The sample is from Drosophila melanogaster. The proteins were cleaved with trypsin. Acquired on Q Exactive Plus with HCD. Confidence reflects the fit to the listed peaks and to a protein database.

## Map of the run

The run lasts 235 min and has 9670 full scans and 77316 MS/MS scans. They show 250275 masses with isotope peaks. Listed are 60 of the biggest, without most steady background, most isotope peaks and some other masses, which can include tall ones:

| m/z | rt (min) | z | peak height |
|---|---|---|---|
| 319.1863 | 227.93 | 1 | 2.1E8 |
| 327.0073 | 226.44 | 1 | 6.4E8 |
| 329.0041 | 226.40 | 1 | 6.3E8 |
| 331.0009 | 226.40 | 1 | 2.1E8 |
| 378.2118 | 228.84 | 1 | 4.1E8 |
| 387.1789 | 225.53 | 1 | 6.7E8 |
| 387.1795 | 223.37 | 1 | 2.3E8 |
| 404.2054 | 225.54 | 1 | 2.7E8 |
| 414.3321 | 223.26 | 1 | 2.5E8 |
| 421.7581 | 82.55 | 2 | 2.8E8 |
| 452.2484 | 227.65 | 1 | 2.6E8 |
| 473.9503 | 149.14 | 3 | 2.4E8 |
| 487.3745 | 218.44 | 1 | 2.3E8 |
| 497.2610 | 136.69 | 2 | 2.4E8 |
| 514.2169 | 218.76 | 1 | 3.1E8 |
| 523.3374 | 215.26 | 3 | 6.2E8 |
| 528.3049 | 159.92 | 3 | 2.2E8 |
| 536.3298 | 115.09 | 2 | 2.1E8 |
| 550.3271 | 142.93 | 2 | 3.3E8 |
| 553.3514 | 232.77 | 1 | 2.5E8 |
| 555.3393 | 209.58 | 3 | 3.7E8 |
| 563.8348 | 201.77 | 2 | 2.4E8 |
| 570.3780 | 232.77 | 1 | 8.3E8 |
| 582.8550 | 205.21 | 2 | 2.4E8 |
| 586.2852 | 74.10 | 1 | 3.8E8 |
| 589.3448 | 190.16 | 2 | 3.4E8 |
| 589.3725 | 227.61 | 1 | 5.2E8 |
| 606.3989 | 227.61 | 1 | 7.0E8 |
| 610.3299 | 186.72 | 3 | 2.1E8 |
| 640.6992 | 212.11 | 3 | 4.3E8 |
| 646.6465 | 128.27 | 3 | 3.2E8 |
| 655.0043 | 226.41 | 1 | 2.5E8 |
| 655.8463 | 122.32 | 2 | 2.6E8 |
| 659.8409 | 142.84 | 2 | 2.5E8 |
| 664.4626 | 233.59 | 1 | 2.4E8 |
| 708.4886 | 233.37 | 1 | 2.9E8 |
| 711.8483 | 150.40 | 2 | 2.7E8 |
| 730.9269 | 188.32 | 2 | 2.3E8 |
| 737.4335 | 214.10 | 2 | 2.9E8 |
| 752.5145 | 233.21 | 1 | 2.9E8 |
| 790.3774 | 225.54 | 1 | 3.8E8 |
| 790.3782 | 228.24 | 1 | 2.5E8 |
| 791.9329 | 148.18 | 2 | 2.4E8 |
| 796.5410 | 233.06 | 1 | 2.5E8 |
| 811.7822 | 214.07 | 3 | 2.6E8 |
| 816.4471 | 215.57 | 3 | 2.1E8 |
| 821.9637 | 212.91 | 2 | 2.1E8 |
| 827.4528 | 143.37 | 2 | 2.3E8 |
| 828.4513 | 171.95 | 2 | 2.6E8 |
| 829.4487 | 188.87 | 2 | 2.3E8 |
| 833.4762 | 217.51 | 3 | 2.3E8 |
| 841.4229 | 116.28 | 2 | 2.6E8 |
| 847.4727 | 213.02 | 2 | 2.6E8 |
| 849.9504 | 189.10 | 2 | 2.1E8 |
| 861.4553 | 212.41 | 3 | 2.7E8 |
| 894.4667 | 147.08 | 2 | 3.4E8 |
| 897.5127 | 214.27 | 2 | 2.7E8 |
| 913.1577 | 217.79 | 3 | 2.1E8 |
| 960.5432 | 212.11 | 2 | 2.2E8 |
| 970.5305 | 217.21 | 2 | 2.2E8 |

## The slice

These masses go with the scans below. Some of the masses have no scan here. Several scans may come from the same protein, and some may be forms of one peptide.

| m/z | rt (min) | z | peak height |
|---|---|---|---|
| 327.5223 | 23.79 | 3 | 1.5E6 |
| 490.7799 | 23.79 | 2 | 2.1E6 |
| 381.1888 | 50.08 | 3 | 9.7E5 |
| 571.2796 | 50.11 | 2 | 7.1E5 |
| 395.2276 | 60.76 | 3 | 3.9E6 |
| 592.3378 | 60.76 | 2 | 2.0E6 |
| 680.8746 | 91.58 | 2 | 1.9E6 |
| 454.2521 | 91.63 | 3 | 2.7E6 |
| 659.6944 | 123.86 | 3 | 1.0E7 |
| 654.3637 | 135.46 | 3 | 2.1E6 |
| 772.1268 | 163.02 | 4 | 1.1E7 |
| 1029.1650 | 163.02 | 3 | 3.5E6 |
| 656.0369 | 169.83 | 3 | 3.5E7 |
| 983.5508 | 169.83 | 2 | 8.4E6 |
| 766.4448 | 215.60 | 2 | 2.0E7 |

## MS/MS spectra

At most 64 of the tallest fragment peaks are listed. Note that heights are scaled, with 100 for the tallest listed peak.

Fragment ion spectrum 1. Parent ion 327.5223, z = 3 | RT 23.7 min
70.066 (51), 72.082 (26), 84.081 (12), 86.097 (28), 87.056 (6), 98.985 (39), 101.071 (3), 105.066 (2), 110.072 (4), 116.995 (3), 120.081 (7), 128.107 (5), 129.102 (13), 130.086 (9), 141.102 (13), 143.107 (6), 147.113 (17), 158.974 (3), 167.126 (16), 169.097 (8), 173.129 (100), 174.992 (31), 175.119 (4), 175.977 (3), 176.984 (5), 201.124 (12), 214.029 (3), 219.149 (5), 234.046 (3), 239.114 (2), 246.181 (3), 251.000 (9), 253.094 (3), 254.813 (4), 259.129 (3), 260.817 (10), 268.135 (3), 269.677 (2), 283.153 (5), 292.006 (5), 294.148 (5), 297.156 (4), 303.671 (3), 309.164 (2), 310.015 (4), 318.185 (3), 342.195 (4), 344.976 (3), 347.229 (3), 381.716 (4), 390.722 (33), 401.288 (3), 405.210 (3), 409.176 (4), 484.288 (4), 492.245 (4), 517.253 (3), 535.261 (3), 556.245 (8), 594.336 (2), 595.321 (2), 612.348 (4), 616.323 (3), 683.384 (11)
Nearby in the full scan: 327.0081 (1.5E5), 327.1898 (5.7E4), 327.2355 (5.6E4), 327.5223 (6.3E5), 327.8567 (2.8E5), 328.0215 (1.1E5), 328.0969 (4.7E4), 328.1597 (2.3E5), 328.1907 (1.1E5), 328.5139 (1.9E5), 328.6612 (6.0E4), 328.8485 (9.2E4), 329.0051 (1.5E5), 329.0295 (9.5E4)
Top hit: SIPAQHTVK 99%
Assignments:
70.066 51 Imm-P
72.082 26 Imm-V
84.081 12 Imm-K-NH3
86.097 28 Imm-L/I
87.056 6 ?
98.985 39 ?
101.071 3 Imm-Q
105.066 2 ?
110.072 4 Imm-H
116.995 3 ?
120.081 7 ?
128.107 5 ?
129.102 13 y1-H2O
130.086 9 y1-NH3
141.102 13 int. PA-CO
143.107 6 ?
147.113 17 y1
158.974 3 ?
167.126 16 ?
169.097 8 int. PA
173.129 100 a2
174.992 31 ?
175.119 4 ?
175.977 3 ?
176.984 5 ?
201.124 12 b2
214.029 3 ?
219.149 5 ?
234.046 3 ?
239.114 2 int. HT
246.181 3 y2
251.000 9 ?
253.094 3 ?
254.813 4 ?
259.129 3 ?
260.817 10 y7(3+)
268.135 3 ?
269.677 2 ?
283.153 5 ?
292.006 5 ?
294.148 5 ?
297.156 4 int. PAQ
303.671 3 ?
309.164 2 ?
310.015 4 ?
318.185 3 ?
342.195 4 y6(2+)
344.976 3 ?
347.229 3 y3
381.716 4 y7-H2O(2+)
390.722 33 y7(2+)
401.288 3 ?
405.210 3 ?
409.176 4 ?
484.288 4 y4
492.245 4 ?
517.253 3 ?
535.261 3 int. PAQHT
556.245 8 ?
594.336 2 y5-H2O
595.321 2 y5-NH3
612.348 4 y5
616.323 3 b6-H2O
683.384 11 y6

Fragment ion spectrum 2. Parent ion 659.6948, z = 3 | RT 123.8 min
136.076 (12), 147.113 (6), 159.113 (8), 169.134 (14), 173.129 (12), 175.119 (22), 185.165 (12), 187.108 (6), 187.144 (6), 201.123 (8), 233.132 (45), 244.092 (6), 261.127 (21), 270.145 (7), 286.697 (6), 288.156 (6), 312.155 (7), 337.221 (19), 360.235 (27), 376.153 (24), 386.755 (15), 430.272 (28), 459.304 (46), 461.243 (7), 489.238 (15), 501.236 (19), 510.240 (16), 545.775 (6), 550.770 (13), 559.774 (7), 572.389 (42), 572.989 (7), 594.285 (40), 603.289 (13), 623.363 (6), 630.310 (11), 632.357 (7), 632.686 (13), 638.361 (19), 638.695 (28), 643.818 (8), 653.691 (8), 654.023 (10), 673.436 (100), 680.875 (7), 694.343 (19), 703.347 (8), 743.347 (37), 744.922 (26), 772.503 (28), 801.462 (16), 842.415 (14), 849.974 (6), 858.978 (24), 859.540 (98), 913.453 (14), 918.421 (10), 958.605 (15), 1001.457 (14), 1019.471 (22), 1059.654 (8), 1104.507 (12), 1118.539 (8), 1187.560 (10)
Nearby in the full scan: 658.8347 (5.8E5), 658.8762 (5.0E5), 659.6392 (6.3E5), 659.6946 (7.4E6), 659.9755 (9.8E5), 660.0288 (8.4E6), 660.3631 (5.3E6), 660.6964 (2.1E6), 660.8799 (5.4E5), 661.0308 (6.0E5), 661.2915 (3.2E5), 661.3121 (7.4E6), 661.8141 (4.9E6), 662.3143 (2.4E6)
Top hit: M(ox)IDIKDGETVSVTLVGKR 99%
Assignments:
136.076 12 ?
147.113 6 ?
159.113 8 int. VS-CO
169.134 14 ?
173.129 12 int. TV-CO
175.119 22 y1
185.165 12 ?
187.108 6 int. VS
187.144 6 ?
201.123 8 int. TV
233.132 45 a2
244.092 6 ?
261.127 21 b2
270.145 7 int. TVS-H2O
286.697 6 y5(2+)
288.156 6 int. TVS
312.155 7 b3-CH4SO
337.221 19 y6(2+)
360.235 27 y3
376.153 24 b3
386.755 15 y7(2+)
430.272 28 y8(2+)
459.304 46 y4
461.243 7 a4
489.238 15 b4
501.236 19 b9-H2O(2+)
510.240 16 b9(2+)
545.775 6 ?
550.770 13 b10-H2O(2+)
559.774 7 b10(2+)
572.389 42 y5
572.989 7 y16(3+)
594.285 40 b11-H2O(2+)
603.289 13 b11(2+)
623.363 6 y12(2+)
630.310 11 ?
632.357 7 ?
632.686 13 ?
638.361 19 precursor-CH4SO(3+)
638.695 28 precursor-CH4SO(3+) 13C
643.818 8 b12-H2O(2+)
653.691 8 precursor-H2O(3+)
654.023 10 precursor-NH3(3+)
673.436 100 y6
680.875 7 y13(2+)
694.343 19 b13-H2O(2+)
703.347 8 b13(2+)
743.347 37 ?
744.922 26 y14(2+)
772.503 28 y7
801.462 16 y15(2+)
842.415 14 ?
849.974 6 y16-H2O(2+)
858.978 24 y16(2+)
859.540 98 y8
913.453 14 ?
918.421 10 b8
958.605 15 y9
1001.457 14 b9-H2O
1019.471 22 b9
1059.654 8 y10
1104.507 12 ?
1118.539 8 b10
1187.560 10 b11-H2O

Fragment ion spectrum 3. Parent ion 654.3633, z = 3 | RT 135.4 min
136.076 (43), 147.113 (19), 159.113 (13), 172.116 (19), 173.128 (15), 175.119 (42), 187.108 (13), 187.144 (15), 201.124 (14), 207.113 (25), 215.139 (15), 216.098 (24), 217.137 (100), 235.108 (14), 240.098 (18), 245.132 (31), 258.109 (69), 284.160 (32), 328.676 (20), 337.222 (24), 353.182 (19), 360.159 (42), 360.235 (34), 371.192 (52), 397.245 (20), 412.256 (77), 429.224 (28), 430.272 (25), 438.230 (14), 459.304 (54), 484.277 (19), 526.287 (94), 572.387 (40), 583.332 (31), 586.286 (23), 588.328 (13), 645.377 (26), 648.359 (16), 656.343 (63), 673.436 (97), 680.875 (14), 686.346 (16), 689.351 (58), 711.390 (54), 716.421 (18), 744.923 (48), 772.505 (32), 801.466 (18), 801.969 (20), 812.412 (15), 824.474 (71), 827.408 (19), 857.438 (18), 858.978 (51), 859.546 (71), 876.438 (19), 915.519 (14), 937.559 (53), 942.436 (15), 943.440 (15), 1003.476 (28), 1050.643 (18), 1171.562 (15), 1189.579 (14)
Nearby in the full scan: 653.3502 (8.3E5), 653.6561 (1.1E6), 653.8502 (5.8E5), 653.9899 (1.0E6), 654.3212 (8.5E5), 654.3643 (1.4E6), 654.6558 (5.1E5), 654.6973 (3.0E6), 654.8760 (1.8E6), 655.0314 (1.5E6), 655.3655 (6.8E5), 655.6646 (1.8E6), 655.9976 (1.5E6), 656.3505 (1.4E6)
Compared with scan 2, the neutral mass is about 15.99 Da lighter. Shared peaks include scan 2's y6, y6(2+), y7, y8(2+), y13(2+), y14(2+), y15(2+) and y16(2+). Moved by the same mass: that scan's b2 to 245.13, b3 to 360.16, b9 to 1003.48.
Top hit: MIDIKDGETVSVTLVGKR 99%
Assignments:
136.076 43 ?
147.113 19 ?
159.113 13 int. VS-CO
172.116 19 ?
173.128 15 int. TV-CO
175.119 42 y1
187.108 13 int. VS
187.144 15 int. TL-CO
201.124 14 int. TV
207.113 25 ?
215.139 15 int. TL
216.098 24 ?
217.137 100 a2
235.108 14 ?
240.098 18 ?
245.132 31 b2
258.109 69 ?
284.160 32 ?
328.676 20 ?
337.222 24 y6(2+)
353.182 19 ?
360.159 42 b3
360.235 34 y3
371.192 52 ?
397.245 20 ?
412.256 77 ?
429.224 28 ?
430.272 25 y8(2+)
438.230 14 ?
459.304 54 y4
484.277 19 ?
526.287 94 ?
572.387 40 y5
583.332 31 b5-H2O
586.286 23 b11-H2O(2+)
588.328 13 ?
645.377 26 ?
648.359 16 precursor-H2O(3+)
656.343 63 ?
673.436 97 y6
680.875 14 y13(2+)
686.346 16 b13-H2O(2+)
689.351 58 ?
711.390 54 ?
716.421 18 ?
744.923 48 y14(2+)
772.505 32 y7
801.466 18 y15(2+)
801.969 20 y15(2+) 13C
812.412 15 ?
824.474 71 ?
827.408 19 ?
857.438 18 ?
858.978 51 y16(2+)
859.546 71 ?
876.438 19 ?
915.519 14 y17(2+)
937.559 53 ?
942.436 15 ?
943.440 15 ?
1003.476 28 b9
1050.643 18 ?
1171.562 15 b11-H2O
1189.579 14 b11

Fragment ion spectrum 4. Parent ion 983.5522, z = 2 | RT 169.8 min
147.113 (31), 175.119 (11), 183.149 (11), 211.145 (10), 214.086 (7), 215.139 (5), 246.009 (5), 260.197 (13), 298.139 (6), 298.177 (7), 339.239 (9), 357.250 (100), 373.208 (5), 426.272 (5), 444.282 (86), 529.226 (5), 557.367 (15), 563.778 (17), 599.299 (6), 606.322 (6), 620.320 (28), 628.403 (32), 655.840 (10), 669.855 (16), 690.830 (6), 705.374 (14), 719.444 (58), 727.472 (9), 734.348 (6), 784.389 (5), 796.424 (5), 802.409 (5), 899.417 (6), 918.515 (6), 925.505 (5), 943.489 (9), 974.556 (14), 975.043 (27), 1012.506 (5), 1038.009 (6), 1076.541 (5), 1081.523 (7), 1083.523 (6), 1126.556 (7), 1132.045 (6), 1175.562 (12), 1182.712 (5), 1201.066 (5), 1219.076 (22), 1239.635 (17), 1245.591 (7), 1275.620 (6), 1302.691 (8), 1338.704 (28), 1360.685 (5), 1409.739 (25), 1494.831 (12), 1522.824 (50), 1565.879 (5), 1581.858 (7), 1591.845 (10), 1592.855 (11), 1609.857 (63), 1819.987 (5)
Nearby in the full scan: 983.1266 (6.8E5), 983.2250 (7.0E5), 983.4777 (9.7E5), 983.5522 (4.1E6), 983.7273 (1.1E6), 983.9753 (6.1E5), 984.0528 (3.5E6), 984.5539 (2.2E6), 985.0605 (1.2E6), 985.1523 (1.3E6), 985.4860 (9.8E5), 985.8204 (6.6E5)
Top hit: VANEDVRDINLVAISPLK 99%
Assignments:
147.113 31 y1
175.119 11 ?
183.149 11 int. PL-CO
211.145 10 int. PL
214.086 7 ?
215.139 5 ?
246.009 5 ?
260.197 13 y2
298.139 6 ?
298.177 7 int. ISP
339.239 9 y3-H2O
357.250 100 y3
373.208 5 ?
426.272 5 y4-H2O
444.282 86 y4
529.226 5 b5
557.367 15 y5
563.778 17 b10(2+)
599.299 6 ?
606.322 6 ?
620.320 28 b11(2+)
628.403 32 y6
655.840 10 ?
669.855 16 b12(2+)
690.830 6 ?
705.374 14 b13(2+)
719.444 58 y13(2+)
727.472 9 y7
734.348 6 ?
784.389 5 b7
796.424 5 b15-H2O(2+)
802.409 5 ?
899.417 6 b8
918.515 6 ?
925.505 5 y17-NH3(2+)
943.489 9 ?
974.556 14 precursor-H2O(2+)
975.043 27 precursor-NH3(2+)
1012.506 5 b9
1038.009 6 ?
1076.541 5 ?
1081.523 7 ?
1083.523 6 ?
1126.556 7 b10
1132.045 6 ?
1175.562 12 ?
1182.712 5 y11
1201.066 5 ?
1219.076 22 ?
1239.635 17 b11
1245.591 7 ?
1275.620 6 ?
1302.691 8 ?
1338.704 28 b12
1360.685 5 ?
1409.739 25 b13
1494.831 12 a14
1522.824 50 b14
1565.879 5 ?
1581.858 7 a15
1591.845 10 b15-H2O
1592.855 11 b15-H2O 13C
1609.857 63 b15
1819.987 5 b17

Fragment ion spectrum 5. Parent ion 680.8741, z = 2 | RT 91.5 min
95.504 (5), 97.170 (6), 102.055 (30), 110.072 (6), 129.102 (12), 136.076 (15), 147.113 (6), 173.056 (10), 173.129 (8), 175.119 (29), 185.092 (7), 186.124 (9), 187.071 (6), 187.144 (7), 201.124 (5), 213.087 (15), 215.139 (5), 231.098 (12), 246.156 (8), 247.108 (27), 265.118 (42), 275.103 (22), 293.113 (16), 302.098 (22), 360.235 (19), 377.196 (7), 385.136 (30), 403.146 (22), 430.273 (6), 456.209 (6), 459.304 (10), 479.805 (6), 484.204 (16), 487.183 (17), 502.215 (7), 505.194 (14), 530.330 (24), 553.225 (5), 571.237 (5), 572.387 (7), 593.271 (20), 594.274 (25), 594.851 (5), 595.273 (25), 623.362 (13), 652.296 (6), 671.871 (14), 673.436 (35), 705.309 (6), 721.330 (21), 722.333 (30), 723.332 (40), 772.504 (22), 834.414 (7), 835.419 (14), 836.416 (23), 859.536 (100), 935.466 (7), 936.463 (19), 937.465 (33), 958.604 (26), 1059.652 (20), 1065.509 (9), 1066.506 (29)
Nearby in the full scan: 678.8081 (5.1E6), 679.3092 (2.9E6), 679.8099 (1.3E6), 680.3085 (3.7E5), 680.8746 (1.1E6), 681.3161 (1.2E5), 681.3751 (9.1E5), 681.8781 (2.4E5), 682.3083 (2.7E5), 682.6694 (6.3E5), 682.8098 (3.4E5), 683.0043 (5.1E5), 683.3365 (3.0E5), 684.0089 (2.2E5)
Against scan 3, the neutral mass is about 600.33 Da lighter. The peaks in common include that scan's y1, y3, y4, y5, y6, y7 and y8(2+). Moved by the same mass: scan 3's b9 to 403.15 (b4 here).
Top hit: DGETVSVTLVGKR 99%
Assignments:
95.504 5 ?
97.170 6 ?
102.055 30 Imm-E
110.072 6 ?
129.102 12 ?
136.076 15 ?
147.113 6 ?
173.056 10 b2
173.129 8 int. TV-CO
175.119 29 y1
185.092 7 ?
186.124 9 int. GK
187.071 6 int. GE
187.144 7 int. TL-CO
201.124 5 int. TV
213.087 15 int. ET-H2O
215.139 5 int. TL
231.098 12 int. ET
246.156 8 ?
247.108 27 ?
265.118 42 ?
275.103 22 ?
293.113 16 ?
302.098 22 b3
360.235 19 y3
377.196 7 ?
385.136 30 b4-H2O
403.146 22 b4
430.273 6 y8(2+)
456.209 6 ?
459.304 10 y4
479.805 6 y9(2+)
484.204 16 b5-H2O
487.183 17 ?
502.215 7 b5
505.194 14 ?
530.330 24 y10(2+)
553.225 5 ?
571.237 5 b6-H2O
572.387 7 y5
593.271 20 ?
594.274 25 ?
594.851 5 y11(2+)
595.273 25 ?
623.362 13 y12(2+)
652.296 6 ?
671.871 14 precursor-H2O(2+)
673.436 35 y6
705.309 6 ?
721.330 21 ?
722.333 30 ?
723.332 40 ?
772.504 22 y7
834.414 7 ?
835.419 14 ?
836.416 23 ?
859.536 100 y8
935.466 7 ?
936.463 19 ?
937.465 33 ?
958.604 26 y9
1059.652 20 y10
1065.509 9 ?
1066.506 29 ?

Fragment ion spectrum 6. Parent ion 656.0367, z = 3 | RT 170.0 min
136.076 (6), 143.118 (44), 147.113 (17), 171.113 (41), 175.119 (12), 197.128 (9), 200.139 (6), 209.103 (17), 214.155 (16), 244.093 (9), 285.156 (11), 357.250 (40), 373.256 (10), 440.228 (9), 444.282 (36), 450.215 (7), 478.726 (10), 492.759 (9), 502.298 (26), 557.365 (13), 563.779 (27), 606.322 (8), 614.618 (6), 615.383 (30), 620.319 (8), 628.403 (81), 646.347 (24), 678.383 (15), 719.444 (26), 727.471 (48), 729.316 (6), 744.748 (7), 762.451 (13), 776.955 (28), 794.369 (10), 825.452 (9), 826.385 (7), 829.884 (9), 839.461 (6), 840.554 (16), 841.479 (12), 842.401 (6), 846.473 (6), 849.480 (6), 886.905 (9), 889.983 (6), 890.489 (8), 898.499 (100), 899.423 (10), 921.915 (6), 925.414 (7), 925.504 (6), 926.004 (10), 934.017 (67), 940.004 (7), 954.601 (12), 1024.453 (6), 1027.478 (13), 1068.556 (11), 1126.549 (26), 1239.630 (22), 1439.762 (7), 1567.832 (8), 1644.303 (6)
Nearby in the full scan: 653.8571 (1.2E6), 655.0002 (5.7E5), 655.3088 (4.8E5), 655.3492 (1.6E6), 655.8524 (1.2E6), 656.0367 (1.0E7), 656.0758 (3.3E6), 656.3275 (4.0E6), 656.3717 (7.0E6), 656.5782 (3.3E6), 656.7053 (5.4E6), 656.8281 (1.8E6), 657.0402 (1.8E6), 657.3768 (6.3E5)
Same neutral mass as scan 4, in a different charge state and at about the same time. Recurring here: scan 4's b11(2+), y1, y3, y4, y5, y6, y7 and y13(2+).
Top hit: VANEDVRDINLVAISPLK 99%
Assignments:
136.076 6 ?
143.118 44 a2
147.113 17 y1
171.113 41 b2
175.119 12 ?
197.128 9 ?
200.139 6 ?
209.103 17 ?
214.155 16 ?
244.093 9 int. NE
285.156 11 b3
357.250 40 y3
373.256 10 ?
440.228 9 ?
444.282 36 y4
450.215 7 b8(2+)
478.726 10 ?
492.759 9 ?
502.298 26 ?
557.365 13 y5
563.779 27 b10(2+)
606.322 8 ?
614.618 6 ?
615.383 30 ?
620.319 8 b11(2+)
628.403 81 y6
646.347 24 ?
678.383 15 ?
719.444 26 y13(2+)
727.471 48 y7
729.316 6 ?
744.748 7 ?
762.451 13 ?
776.955 28 y14(2+)
794.369 10 ?
825.452 9 ?
826.385 7 ?
829.884 9 ?
839.461 6 ?
840.554 16 y8
841.479 12 y15(2+)
842.401 6 ?
846.473 6 ?
849.480 6 ?
886.905 9 ?
889.983 6 y16-NH3(2+)
890.489 8 y16-NH3(2+) 13C
898.499 100 y16(2+)
899.423 10 b8
921.915 6 ?
925.414 7 ?
925.504 6 y17-NH3(2+)
926.004 10 y17-NH3(2+) 13C
934.017 67 y17(2+)
940.004 7 ?
954.601 12 y9
1024.453 6 ?
1027.478 13 ?
1068.556 11 ?
1126.549 26 b10
1239.630 22 b11
1439.762 7 ?
1567.832 8 ?
1644.303 6 ?
Probably mixed in: AHNGALPRPWNEEDANSFLEVVR/4 at m/z 656.08, with y1 175.12, b2 209.10, y3 373.26, y4 502.30, y5 615.38, y6 762.45, y7 849.48

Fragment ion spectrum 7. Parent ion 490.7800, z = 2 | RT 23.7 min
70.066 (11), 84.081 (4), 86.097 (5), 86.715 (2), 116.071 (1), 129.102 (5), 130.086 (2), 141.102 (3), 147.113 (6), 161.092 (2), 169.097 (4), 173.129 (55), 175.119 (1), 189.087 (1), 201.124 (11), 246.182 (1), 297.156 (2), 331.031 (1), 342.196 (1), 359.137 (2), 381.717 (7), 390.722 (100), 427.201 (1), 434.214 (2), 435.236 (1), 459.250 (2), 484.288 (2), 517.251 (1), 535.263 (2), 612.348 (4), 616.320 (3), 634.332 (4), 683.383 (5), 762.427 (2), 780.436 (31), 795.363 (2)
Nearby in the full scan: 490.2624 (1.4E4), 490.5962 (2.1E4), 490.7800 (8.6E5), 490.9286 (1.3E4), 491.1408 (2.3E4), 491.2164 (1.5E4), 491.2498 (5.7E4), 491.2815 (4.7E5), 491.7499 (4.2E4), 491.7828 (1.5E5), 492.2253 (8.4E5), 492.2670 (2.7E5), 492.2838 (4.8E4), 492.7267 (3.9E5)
The same neutral mass as scan 1, in a different charge state and at about the same time. Recurring here: scan 1's b2, y1, y2, y4, y5, y6, y6(2+) and y7(2+).
Top hit: SIPAQHTVK 99%
Assignments:
70.066 11 Imm-P
84.081 4 Imm-K-NH3
86.097 5 Imm-L/I
86.715 2 ?
116.071 1 ?
129.102 5 y1-H2O
130.086 2 y1-NH3
141.102 3 int. PA-CO
147.113 6 y1
161.092 2 ?
169.097 4 int. PA
173.129 55 a2
175.119 1 ?
189.087 1 ?
201.124 11 b2
246.182 1 y2
297.156 2 int. PAQ
331.031 1 ?
342.196 1 y6(2+)
359.137 2 ?
381.717 7 y7-H2O(2+)
390.722 100 y7(2+)
427.201 1 ?
434.214 2 int. PAQH
435.236 1 ?
459.250 2 ?
484.288 2 y4
517.251 1 ?
535.263 2 int. PAQHT
612.348 4 y5
616.320 3 b6-H2O
634.332 4 b6
683.383 5 y6
762.427 2 y7-H2O
780.436 31 y7
795.363 2 ?

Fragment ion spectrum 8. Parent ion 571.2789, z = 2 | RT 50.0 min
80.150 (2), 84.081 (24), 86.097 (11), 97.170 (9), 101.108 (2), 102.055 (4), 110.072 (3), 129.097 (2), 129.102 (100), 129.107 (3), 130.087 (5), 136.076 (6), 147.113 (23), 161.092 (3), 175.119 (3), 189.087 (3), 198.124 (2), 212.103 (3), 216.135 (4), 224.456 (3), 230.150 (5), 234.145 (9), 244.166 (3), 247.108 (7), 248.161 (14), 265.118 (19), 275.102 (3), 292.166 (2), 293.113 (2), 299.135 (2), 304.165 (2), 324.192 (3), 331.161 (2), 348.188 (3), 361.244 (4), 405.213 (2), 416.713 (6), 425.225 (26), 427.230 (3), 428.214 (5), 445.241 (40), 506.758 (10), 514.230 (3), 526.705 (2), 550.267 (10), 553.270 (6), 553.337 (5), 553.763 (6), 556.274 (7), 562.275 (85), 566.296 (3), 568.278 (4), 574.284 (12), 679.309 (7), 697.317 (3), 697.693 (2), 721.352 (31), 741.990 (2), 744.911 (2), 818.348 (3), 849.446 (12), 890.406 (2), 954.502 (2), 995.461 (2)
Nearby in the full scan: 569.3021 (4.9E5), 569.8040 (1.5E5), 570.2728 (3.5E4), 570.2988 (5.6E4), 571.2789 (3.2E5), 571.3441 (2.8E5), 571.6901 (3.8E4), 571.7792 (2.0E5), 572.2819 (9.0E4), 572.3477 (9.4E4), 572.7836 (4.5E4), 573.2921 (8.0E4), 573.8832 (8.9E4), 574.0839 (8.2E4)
Top hit: EYKFEPNSK 99%
Assignments:
80.150 2 ?
84.081 24 Imm-K-NH3
86.097 11 ?
97.170 9 ?
101.108 2 Imm-K
102.055 4 a1
110.072 3 ?
129.097 2 ?
129.102 100 y1-H2O
129.107 3 ?
130.087 5 y1-NH3
136.076 6 Imm-Y
147.113 23 y1
161.092 3 ?
175.119 3 ?
189.087 3 ?
198.124 2 ?
212.103 3 int. PN
216.135 4 y2-H2O
224.456 3 ?
230.150 5 ?
234.145 9 y2
244.166 3 ?
247.108 7 ?
248.161 14 ?
265.118 19 a2
275.102 3 b2-H2O
292.166 2 int. YK
293.113 2 b2
299.135 2 int. PNS
304.165 2 ?
324.192 3 ?
331.161 2 y3-NH3
348.188 3 y3
361.244 4 ?
405.213 2 int. KFE
416.713 6 y7-NH3(2+)
425.225 26 y7(2+)
427.230 3 y4-H2O
428.214 5 y4-NH3
445.241 40 y4
506.758 10 y8(2+)
514.230 3 ?
526.705 2 ?
550.267 10 b4-H2O
553.270 6 ?
553.337 5 ?
553.763 6 ?
556.274 7 y5-H2O
562.275 85 precursor-H2O(2+)
566.296 3 ?
568.278 4 b4
574.284 12 y5
679.309 7 b5-H2O
697.317 3 b5
697.693 2 ?
721.352 31 y6
741.990 2 ?
744.911 2 ?
818.348 3 ?
849.446 12 y7
890.406 2 b7-H2O
954.502 2 ?
995.461 2 ?

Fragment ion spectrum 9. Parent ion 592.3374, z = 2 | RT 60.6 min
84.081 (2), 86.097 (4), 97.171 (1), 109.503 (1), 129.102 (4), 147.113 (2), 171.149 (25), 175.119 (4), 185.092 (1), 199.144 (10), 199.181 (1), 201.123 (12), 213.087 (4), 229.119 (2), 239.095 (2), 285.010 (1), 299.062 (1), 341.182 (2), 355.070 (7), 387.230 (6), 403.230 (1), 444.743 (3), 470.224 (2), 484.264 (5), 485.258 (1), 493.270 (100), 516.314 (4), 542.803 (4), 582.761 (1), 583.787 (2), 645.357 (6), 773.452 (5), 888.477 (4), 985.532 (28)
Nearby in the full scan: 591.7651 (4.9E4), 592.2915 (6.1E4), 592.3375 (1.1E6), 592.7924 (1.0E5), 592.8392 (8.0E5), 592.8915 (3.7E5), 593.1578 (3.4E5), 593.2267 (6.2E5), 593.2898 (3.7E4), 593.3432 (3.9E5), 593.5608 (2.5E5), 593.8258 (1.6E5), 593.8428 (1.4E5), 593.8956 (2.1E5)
Top hit: VVPDKEIVER 99%
Assignments:
84.081 2 Imm-K-NH3
86.097 4 Imm-L/I
97.171 1 ?
109.503 1 ?
129.102 4 ?
147.113 2 ?
171.149 25 a2
175.119 4 y1
185.092 1 int. PD-CO
199.144 10 b2
199.181 1 ?
201.123 12 int. VE-CO
213.087 4 int. PD
229.119 2 int. VE
239.095 2 ?
285.010 1 ?
299.062 1 ?
341.182 2 int. PDK
355.070 7 ?
387.230 6 y6(2+)
403.230 1 y3
444.743 3 y7(2+)
470.224 2 int. PDKE
484.264 5 y8-H2O(2+)
485.258 1 ?
493.270 100 y8(2+)
516.314 4 y4
542.803 4 y9(2+)
582.761 1 ?
583.787 2 ?
645.357 6 y5
773.452 5 y6
888.477 4 y7
985.532 28 y8

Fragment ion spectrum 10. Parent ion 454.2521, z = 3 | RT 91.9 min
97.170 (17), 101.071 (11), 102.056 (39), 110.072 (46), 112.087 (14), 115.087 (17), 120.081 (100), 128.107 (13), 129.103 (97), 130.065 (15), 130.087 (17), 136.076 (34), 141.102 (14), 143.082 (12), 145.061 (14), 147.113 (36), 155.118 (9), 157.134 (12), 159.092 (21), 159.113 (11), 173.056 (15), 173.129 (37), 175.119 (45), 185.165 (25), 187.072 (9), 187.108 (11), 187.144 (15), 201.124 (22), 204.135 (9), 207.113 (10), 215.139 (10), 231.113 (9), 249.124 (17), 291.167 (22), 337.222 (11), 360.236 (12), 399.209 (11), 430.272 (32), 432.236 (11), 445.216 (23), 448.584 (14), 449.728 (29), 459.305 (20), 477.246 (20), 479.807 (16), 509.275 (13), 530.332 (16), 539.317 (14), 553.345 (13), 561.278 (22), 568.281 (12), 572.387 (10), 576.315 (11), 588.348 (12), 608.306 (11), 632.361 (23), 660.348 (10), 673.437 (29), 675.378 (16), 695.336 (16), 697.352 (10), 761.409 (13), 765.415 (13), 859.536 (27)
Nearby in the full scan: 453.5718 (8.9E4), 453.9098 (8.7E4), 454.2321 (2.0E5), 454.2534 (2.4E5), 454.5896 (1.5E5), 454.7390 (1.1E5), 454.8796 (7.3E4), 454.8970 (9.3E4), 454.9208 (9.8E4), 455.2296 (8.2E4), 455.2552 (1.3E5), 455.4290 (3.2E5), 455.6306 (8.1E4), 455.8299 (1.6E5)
The same neutral mass as scan 5, at another charge and at about the same time. Recurring here: that scan's y3, y4, y5, y6, y8, y8(2+), y9(2+) and y10(2+).
Top hit: DGETVSVTLVGKR 99%
Assignments:
97.170 17 ?
101.071 11 ?
102.056 39 Imm-E
110.072 46 ?
112.087 14 Imm-R-NH3
115.087 17 ?
120.081 100 ?
128.107 13 ?
129.103 97 ?
130.065 15 ?
130.087 17 ?
136.076 34 ?
141.102 14 ?
143.082 12 ?
145.061 14 a2
147.113 36 ?
155.118 9 ?
157.134 12 ?
159.092 21 ?
159.113 11 ?
173.056 15 b2
173.129 37 ?
175.119 45 y1
185.165 25 ?
187.072 9 ?
187.108 11 ?
187.144 15 ?
201.124 22 ?
204.135 9 ?
207.113 10 ?
215.139 10 ?
231.113 9 ?
249.124 17 ?
291.167 22 ?
337.222 11 y6(2+)
360.236 12 y3
399.209 11 ?
430.272 32 y8(2+)
432.236 11 ?
445.216 23 ?
448.584 14 ?
449.728 29 ?
459.305 20 y4
477.246 20 ?
479.807 16 y9(2+)
509.275 13 ?
530.332 16 y10(2+)
539.317 14 ?
553.345 13 ?
561.278 22 ?
568.281 12 ?
572.387 10 y5
576.315 11 ?
588.348 12 ?
608.306 11 ?
632.361 23 ?
660.348 10 ?
673.437 29 y6
675.378 16 ?
695.336 16 ?
697.352 10 ?
761.409 13 ?
765.415 13 ?
859.536 27 y8

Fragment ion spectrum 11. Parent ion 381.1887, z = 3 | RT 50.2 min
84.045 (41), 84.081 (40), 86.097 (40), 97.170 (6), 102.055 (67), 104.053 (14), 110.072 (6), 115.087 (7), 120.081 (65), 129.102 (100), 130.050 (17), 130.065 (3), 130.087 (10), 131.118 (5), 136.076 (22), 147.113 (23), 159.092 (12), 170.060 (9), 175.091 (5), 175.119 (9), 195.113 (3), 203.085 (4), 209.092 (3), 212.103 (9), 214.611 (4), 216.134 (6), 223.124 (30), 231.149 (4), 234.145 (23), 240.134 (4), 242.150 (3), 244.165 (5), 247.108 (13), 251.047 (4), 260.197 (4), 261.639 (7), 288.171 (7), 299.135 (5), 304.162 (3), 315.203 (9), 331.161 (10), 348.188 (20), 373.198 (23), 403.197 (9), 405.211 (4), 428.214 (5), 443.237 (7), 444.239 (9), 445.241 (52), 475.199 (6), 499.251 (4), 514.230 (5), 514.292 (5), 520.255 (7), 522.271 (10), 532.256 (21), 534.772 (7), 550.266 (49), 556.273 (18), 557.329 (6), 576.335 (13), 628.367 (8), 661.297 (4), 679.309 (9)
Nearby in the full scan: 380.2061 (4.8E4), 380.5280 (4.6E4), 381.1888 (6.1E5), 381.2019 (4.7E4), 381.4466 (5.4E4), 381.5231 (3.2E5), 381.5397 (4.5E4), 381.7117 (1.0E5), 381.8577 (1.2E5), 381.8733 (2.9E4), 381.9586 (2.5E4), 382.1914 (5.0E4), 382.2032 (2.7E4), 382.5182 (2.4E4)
The same neutral mass as scan 8, in a different charge state and at about the same time. Shared peaks include that scan's y1, y2, y3 and y4.
Top hit: EYKFEPNSK 99%
Assignments:
84.045 41 Imm-E-H2O
84.081 40 Imm-K-NH3
86.097 40 ?
97.170 6 ?
102.055 67 a1
104.053 14 ?
110.072 6 ?
115.087 7 ?
120.081 65 Imm-F
129.102 100 y1-H2O
130.050 17 ?
130.065 3 ?
130.087 10 y1-NH3
131.118 5 ?
136.076 22 Imm-Y
147.113 23 y1
159.092 12 ?
170.060 9 ?
175.091 5 ?
175.119 9 ?
195.113 3 ?
203.085 4 ?
209.092 3 ?
212.103 9 int. PN
214.611 4 y4-NH3(2+)
216.134 6 y2-H2O
223.124 30 y4(2+)
231.149 4 ?
234.145 23 y2
240.134 4 ?
242.150 3 ?
244.165 5 ?
247.108 13 ?
251.047 4 ?
260.197 4 ?
261.639 7 ?
288.171 7 ?
299.135 5 int. PNS
304.162 3 ?
315.203 9 ?
331.161 10 y3-NH3
348.188 20 y3
373.198 23 ?
403.197 9 b3-H2O
405.211 4 int. KFE
428.214 5 y4-NH3
443.237 7 ?
444.239 9 ?
445.241 52 y4
475.199 6 ?
499.251 4 ?
514.230 5 ?
514.292 5 ?
520.255 7 ?
522.271 10 ?
532.256 21 ?
534.772 7 ?
550.266 49 b4-H2O
556.273 18 y5-H2O
557.329 6 ?
576.335 13 ?
628.367 8 ?
661.297 4 ?
679.309 9 b5-H2O

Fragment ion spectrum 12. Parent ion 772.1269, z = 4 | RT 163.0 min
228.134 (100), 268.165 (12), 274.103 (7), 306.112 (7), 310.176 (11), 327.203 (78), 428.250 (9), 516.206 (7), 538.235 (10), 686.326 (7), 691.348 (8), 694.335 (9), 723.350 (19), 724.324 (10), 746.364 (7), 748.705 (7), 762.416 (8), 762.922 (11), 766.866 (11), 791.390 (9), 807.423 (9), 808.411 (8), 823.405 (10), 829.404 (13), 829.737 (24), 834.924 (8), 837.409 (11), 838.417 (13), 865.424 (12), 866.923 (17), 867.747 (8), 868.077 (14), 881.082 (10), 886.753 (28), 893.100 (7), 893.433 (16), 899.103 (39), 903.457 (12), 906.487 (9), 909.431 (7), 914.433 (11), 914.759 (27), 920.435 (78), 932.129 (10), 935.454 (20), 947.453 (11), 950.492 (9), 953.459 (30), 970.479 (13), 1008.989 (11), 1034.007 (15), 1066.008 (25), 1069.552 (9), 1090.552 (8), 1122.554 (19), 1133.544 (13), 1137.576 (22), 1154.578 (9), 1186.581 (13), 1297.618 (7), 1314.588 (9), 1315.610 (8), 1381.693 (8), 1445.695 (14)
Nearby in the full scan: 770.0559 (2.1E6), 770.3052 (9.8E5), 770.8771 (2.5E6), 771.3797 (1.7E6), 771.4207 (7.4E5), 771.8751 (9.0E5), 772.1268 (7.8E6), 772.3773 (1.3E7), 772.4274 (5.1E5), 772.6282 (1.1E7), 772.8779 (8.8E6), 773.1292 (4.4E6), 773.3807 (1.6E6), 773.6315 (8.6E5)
Top hit: NLVTGDNGAINFHSLSPSQYYLRPM(ox)M(ox)K 99%
Assignments:
228.134 100 b2
268.165 12 ?
274.103 7 int. TGD
306.112 7 ?
310.176 11 b3-NH3
327.203 78 b3
428.250 9 b4
516.206 7 ?
538.235 10 y4
686.326 7 ?
691.348 8 y11-CH4SO(2+)
694.335 9 y5
723.350 19 y11(2+)
724.324 10 ?
746.364 7 ?
748.705 7 y18(3+)
762.416 8 ?
762.922 11 ?
766.866 11 y12(2+)
791.390 9 y20(3+)
807.423 9 y6
808.411 8 ?
823.405 10 y13(2+)
829.404 13 y21(3+)
829.737 24 y21(3+) 13C
834.924 8 y14-CH4SO(2+)
837.409 11 ?
838.417 13 ?
865.424 12 ?
866.923 17 y14(2+)
867.747 8 y22(3+)
868.077 14 y22(3+) 13C
881.082 10 ?
886.753 28 y23(3+)
893.100 7 ?
893.433 16 ?
899.103 39 ?
903.457 12 y15-CH4SO(2+)
906.487 9 y7-CH4SO
909.431 7 ?
914.433 11 ?
914.759 27 ?
920.435 78 y24(3+)
932.129 10 ?
935.454 20 y15(2+)
947.453 11 ?
950.492 9 ?
953.459 30 y25(3+)
970.479 13 y7
1008.989 11 y16(2+)
1034.007 15 y17-CH4SO(2+)
1066.008 25 y17(2+)
1069.552 9 y8-CH4SO
1090.552 8 y18-CH4SO(2+)
1122.554 19 y18(2+)
1133.544 13 y8
1137.576 22 ?
1154.578 9 y20-CH4SO(2+)
1186.581 13 y20(2+)
1297.618 7 ?
1314.588 9 ?
1315.610 8 ?
1381.693 8 y11-CH4SO
1445.695 14 y11
Probably mixed in: ASM(ox)VWIIGEYAER/2 at m/z 770.88, with b3 306.11, y6 724.32, y7 837.41, y8 950.49

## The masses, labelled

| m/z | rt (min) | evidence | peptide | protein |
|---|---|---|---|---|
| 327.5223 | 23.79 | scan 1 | SIPAQHTVK | FI04003p (B9EQR0) |
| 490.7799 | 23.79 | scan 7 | SIPAQHTVK | FI04003p (B9EQR0) |
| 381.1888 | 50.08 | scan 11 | EYKFEPNSK | FI04003p (B9EQR0) |
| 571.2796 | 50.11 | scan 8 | EYKFEPNSK | FI04003p (B9EQR0) |
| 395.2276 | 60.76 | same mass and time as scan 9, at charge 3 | VVPDKEIVER | FI04003p (B9EQR0) |
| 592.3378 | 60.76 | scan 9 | VVPDKEIVER | FI04003p (B9EQR0) |
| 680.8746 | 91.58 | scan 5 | DGETVSVTLVGKR | FI04003p (B9EQR0) |
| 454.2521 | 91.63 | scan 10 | DGETVSVTLVGKR | FI04003p (B9EQR0) |
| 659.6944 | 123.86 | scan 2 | M(ox)IDIKDGETVSVTLVGKR | FI04003p (B9EQR0) |
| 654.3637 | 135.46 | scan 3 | MIDIKDGETVSVTLVGKR | FI04003p (B9EQR0) |
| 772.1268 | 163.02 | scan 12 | NLVTGDNGAINFHSLSPSQYYLRPM(ox)M(ox)K | FI04003p (B9EQR0) |
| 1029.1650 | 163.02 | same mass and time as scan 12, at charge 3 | NLVTGDNGAINFHSLSPSQYYLRPM(ox)M(ox)K | FI04003p (B9EQR0) |
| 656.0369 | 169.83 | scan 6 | VANEDVRDINLVAISPLK | FI04003p (B9EQR0) |
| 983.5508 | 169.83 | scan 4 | VANEDVRDINLVAISPLK | FI04003p (B9EQR0) |
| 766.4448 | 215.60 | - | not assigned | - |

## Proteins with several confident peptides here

- Scans 1, 2, 3, 4, 5, 6, 7, 8, 9, 10, 11 and 12: 7 peptides of FI04003p (CG1371-RA, B9EQR0). These scans cover residues 858-911 and 971-1007 of its 1200 residues.